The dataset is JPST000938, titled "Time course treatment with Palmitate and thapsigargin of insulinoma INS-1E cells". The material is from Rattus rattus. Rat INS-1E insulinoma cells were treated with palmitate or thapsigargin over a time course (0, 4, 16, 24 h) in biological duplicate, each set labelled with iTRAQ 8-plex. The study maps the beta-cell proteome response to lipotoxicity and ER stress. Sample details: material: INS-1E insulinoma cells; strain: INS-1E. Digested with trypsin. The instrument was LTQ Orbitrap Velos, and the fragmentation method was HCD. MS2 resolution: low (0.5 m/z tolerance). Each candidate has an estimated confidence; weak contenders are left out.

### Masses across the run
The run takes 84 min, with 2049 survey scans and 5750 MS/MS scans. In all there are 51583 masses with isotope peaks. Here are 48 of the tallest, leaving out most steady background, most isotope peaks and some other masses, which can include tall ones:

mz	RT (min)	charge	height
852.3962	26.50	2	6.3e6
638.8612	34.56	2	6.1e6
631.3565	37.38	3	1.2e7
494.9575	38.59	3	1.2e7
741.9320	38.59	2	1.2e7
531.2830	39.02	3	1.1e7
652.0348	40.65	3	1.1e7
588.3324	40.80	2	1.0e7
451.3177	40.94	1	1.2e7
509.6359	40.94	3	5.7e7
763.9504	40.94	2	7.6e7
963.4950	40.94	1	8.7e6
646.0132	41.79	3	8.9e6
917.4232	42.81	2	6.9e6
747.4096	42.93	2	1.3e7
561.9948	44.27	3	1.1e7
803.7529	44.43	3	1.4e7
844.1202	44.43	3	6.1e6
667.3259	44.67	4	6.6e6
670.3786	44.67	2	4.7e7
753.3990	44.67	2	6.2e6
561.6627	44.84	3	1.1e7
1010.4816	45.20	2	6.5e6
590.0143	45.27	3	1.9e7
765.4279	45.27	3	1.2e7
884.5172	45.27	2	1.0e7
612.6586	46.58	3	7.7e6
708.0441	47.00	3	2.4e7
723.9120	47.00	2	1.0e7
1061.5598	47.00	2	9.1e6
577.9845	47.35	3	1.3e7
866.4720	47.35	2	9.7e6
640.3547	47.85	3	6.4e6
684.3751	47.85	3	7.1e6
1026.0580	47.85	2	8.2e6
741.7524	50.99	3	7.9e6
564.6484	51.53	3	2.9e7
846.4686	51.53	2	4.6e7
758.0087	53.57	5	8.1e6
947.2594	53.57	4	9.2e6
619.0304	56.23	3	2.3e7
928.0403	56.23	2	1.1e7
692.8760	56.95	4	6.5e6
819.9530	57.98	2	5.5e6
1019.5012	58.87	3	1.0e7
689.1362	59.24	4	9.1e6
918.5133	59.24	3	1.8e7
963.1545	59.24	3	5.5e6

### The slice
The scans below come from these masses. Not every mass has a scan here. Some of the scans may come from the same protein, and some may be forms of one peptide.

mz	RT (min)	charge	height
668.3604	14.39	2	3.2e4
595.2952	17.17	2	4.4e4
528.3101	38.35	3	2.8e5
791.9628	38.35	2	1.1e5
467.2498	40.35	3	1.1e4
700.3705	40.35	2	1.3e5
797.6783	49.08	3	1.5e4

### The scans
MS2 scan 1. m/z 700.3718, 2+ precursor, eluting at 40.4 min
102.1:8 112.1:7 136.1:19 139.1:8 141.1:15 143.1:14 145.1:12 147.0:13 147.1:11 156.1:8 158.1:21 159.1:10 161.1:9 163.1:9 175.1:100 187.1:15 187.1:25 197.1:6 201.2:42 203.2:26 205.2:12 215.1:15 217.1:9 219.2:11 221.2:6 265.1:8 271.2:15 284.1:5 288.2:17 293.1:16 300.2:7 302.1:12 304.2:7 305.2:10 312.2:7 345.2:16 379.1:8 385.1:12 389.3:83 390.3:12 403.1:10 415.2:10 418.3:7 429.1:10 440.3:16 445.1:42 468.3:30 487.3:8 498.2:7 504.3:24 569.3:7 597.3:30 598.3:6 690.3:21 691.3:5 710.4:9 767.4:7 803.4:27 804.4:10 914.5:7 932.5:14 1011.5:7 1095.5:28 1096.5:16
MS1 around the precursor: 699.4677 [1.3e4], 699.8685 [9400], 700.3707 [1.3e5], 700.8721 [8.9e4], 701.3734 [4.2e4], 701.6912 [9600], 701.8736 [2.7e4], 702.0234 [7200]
Assigned peaks: y1 +R at 175.1, y2 +E at 304.2, y4 +EA at 504.3, y8 at 932.5, b1 +[iTRAQ8plex]-Y at 468.3, b4 +SVL at 767.4, y1-NH3 at 158.1, y4-NH3 at 487.3, y8-H2O at 914.5, a1 at 440.3, immonium Y at 136.1
Suggested sequence: [iTRAQ8plex]-YSVLEEAER (prob. 98%)
Protein: RCG49299 (Pcdhb5, A6J361, Rattus norvegicus)

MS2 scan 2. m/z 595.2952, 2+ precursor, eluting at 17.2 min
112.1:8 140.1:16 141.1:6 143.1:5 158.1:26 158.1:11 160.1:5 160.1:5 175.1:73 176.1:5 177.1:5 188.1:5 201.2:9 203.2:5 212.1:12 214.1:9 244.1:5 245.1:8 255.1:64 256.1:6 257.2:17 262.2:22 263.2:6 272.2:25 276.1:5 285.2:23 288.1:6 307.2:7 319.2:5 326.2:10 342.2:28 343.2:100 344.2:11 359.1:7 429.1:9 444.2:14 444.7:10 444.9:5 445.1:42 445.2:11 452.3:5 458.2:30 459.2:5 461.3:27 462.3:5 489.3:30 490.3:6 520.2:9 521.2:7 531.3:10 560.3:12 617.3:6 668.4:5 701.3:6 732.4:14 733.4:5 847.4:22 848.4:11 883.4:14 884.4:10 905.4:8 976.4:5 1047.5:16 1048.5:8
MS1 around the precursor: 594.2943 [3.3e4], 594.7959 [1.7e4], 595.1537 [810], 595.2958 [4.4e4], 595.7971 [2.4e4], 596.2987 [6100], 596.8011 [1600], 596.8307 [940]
Assigned peaks: y1 +R at 175.1, y6 at 847.4, b2 +[Acetyl]-AS at 201.2, b3 +A at 272.2, b4 +A at 343.2, y1-NH3 at 158.1, a3 at 244.1, y6 13C at 848.4
Suggested sequence: [Acetyl]-ASAAARVWC[Carbamidomethyl]R (prob. 60%) or [iTRAQ8plex]-M[Oxidation]DTSYPR (prob. 5%) or anything else (prob. 35%)
More than one peptide fits the precursor and some of the fragments.
Protein: NADH dehydrogenase [ubiquinone] iron-sulfur protein 3, mitochondrial (Ndufs3, D3ZG43, Rattus norvegicus), if the peptide is right

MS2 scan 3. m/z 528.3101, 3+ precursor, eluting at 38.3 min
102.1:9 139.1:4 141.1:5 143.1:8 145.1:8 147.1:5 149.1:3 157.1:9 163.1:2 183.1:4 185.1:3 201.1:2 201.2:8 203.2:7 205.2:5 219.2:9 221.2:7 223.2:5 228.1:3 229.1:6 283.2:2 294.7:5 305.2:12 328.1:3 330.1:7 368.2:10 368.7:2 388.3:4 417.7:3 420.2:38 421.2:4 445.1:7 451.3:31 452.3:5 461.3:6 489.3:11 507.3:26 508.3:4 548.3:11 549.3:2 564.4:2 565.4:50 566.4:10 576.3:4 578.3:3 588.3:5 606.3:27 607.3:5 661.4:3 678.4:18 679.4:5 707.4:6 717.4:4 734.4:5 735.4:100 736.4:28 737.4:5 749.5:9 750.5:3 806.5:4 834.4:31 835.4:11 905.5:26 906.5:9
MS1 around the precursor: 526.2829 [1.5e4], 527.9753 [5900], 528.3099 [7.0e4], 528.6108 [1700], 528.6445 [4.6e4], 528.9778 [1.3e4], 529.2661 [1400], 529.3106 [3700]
Assigned peaks: y1 +K[iTRAQ8plex] at 451.3, y2 +P at 548.3, b2 +[iTRAQ8plex]-M[Oxidation]L at 565.4, b3-H2O at 661.4, y2 13C at 549.3
Suggested sequence: [iTRAQ8plex]-M[Oxidation]LNAREPK[iTRAQ8plex] (prob. 95%)
Protein: Vesicle-fusing ATPase (Nsf, Q9QUL6, Rattus norvegicus)

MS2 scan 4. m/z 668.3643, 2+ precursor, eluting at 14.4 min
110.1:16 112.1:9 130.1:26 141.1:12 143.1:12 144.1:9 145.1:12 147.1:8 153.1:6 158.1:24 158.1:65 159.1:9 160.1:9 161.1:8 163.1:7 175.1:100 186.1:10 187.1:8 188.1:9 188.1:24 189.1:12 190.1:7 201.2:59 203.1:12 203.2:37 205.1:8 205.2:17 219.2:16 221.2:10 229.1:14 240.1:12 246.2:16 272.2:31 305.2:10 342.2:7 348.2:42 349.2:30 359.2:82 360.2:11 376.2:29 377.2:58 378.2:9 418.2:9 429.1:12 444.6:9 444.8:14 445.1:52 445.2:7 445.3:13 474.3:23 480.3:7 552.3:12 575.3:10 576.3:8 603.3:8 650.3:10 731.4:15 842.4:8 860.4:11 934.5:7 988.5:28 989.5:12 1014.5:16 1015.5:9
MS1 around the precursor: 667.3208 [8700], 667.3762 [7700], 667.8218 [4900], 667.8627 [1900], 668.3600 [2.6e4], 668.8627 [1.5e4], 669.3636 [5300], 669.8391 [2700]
Assigned peaks: none made
Suggested sequence: no peptide assigned

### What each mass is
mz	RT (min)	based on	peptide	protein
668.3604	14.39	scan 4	unlabelled	-
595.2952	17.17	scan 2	[Acetyl]-ASAAARVWC[Carbamidomethyl]R (uncertain)	Ndufs3, if the peptide is right
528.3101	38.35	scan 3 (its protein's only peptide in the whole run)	[iTRAQ8plex]-M[Oxidation]LNAREPK[iTRAQ8plex]	Nsf (rests on one peptide)
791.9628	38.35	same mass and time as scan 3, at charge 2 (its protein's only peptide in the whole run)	[iTRAQ8plex]-M[Oxidation]LNAREPK[iTRAQ8plex]	Nsf (rests on one peptide)
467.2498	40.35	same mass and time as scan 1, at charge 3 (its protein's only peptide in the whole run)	[iTRAQ8plex]-YSVLEEAER	Pcdhb5 (rests on one peptide)
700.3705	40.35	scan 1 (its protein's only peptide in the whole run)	[iTRAQ8plex]-YSVLEEAER	Pcdhb5 (rests on one peptide)
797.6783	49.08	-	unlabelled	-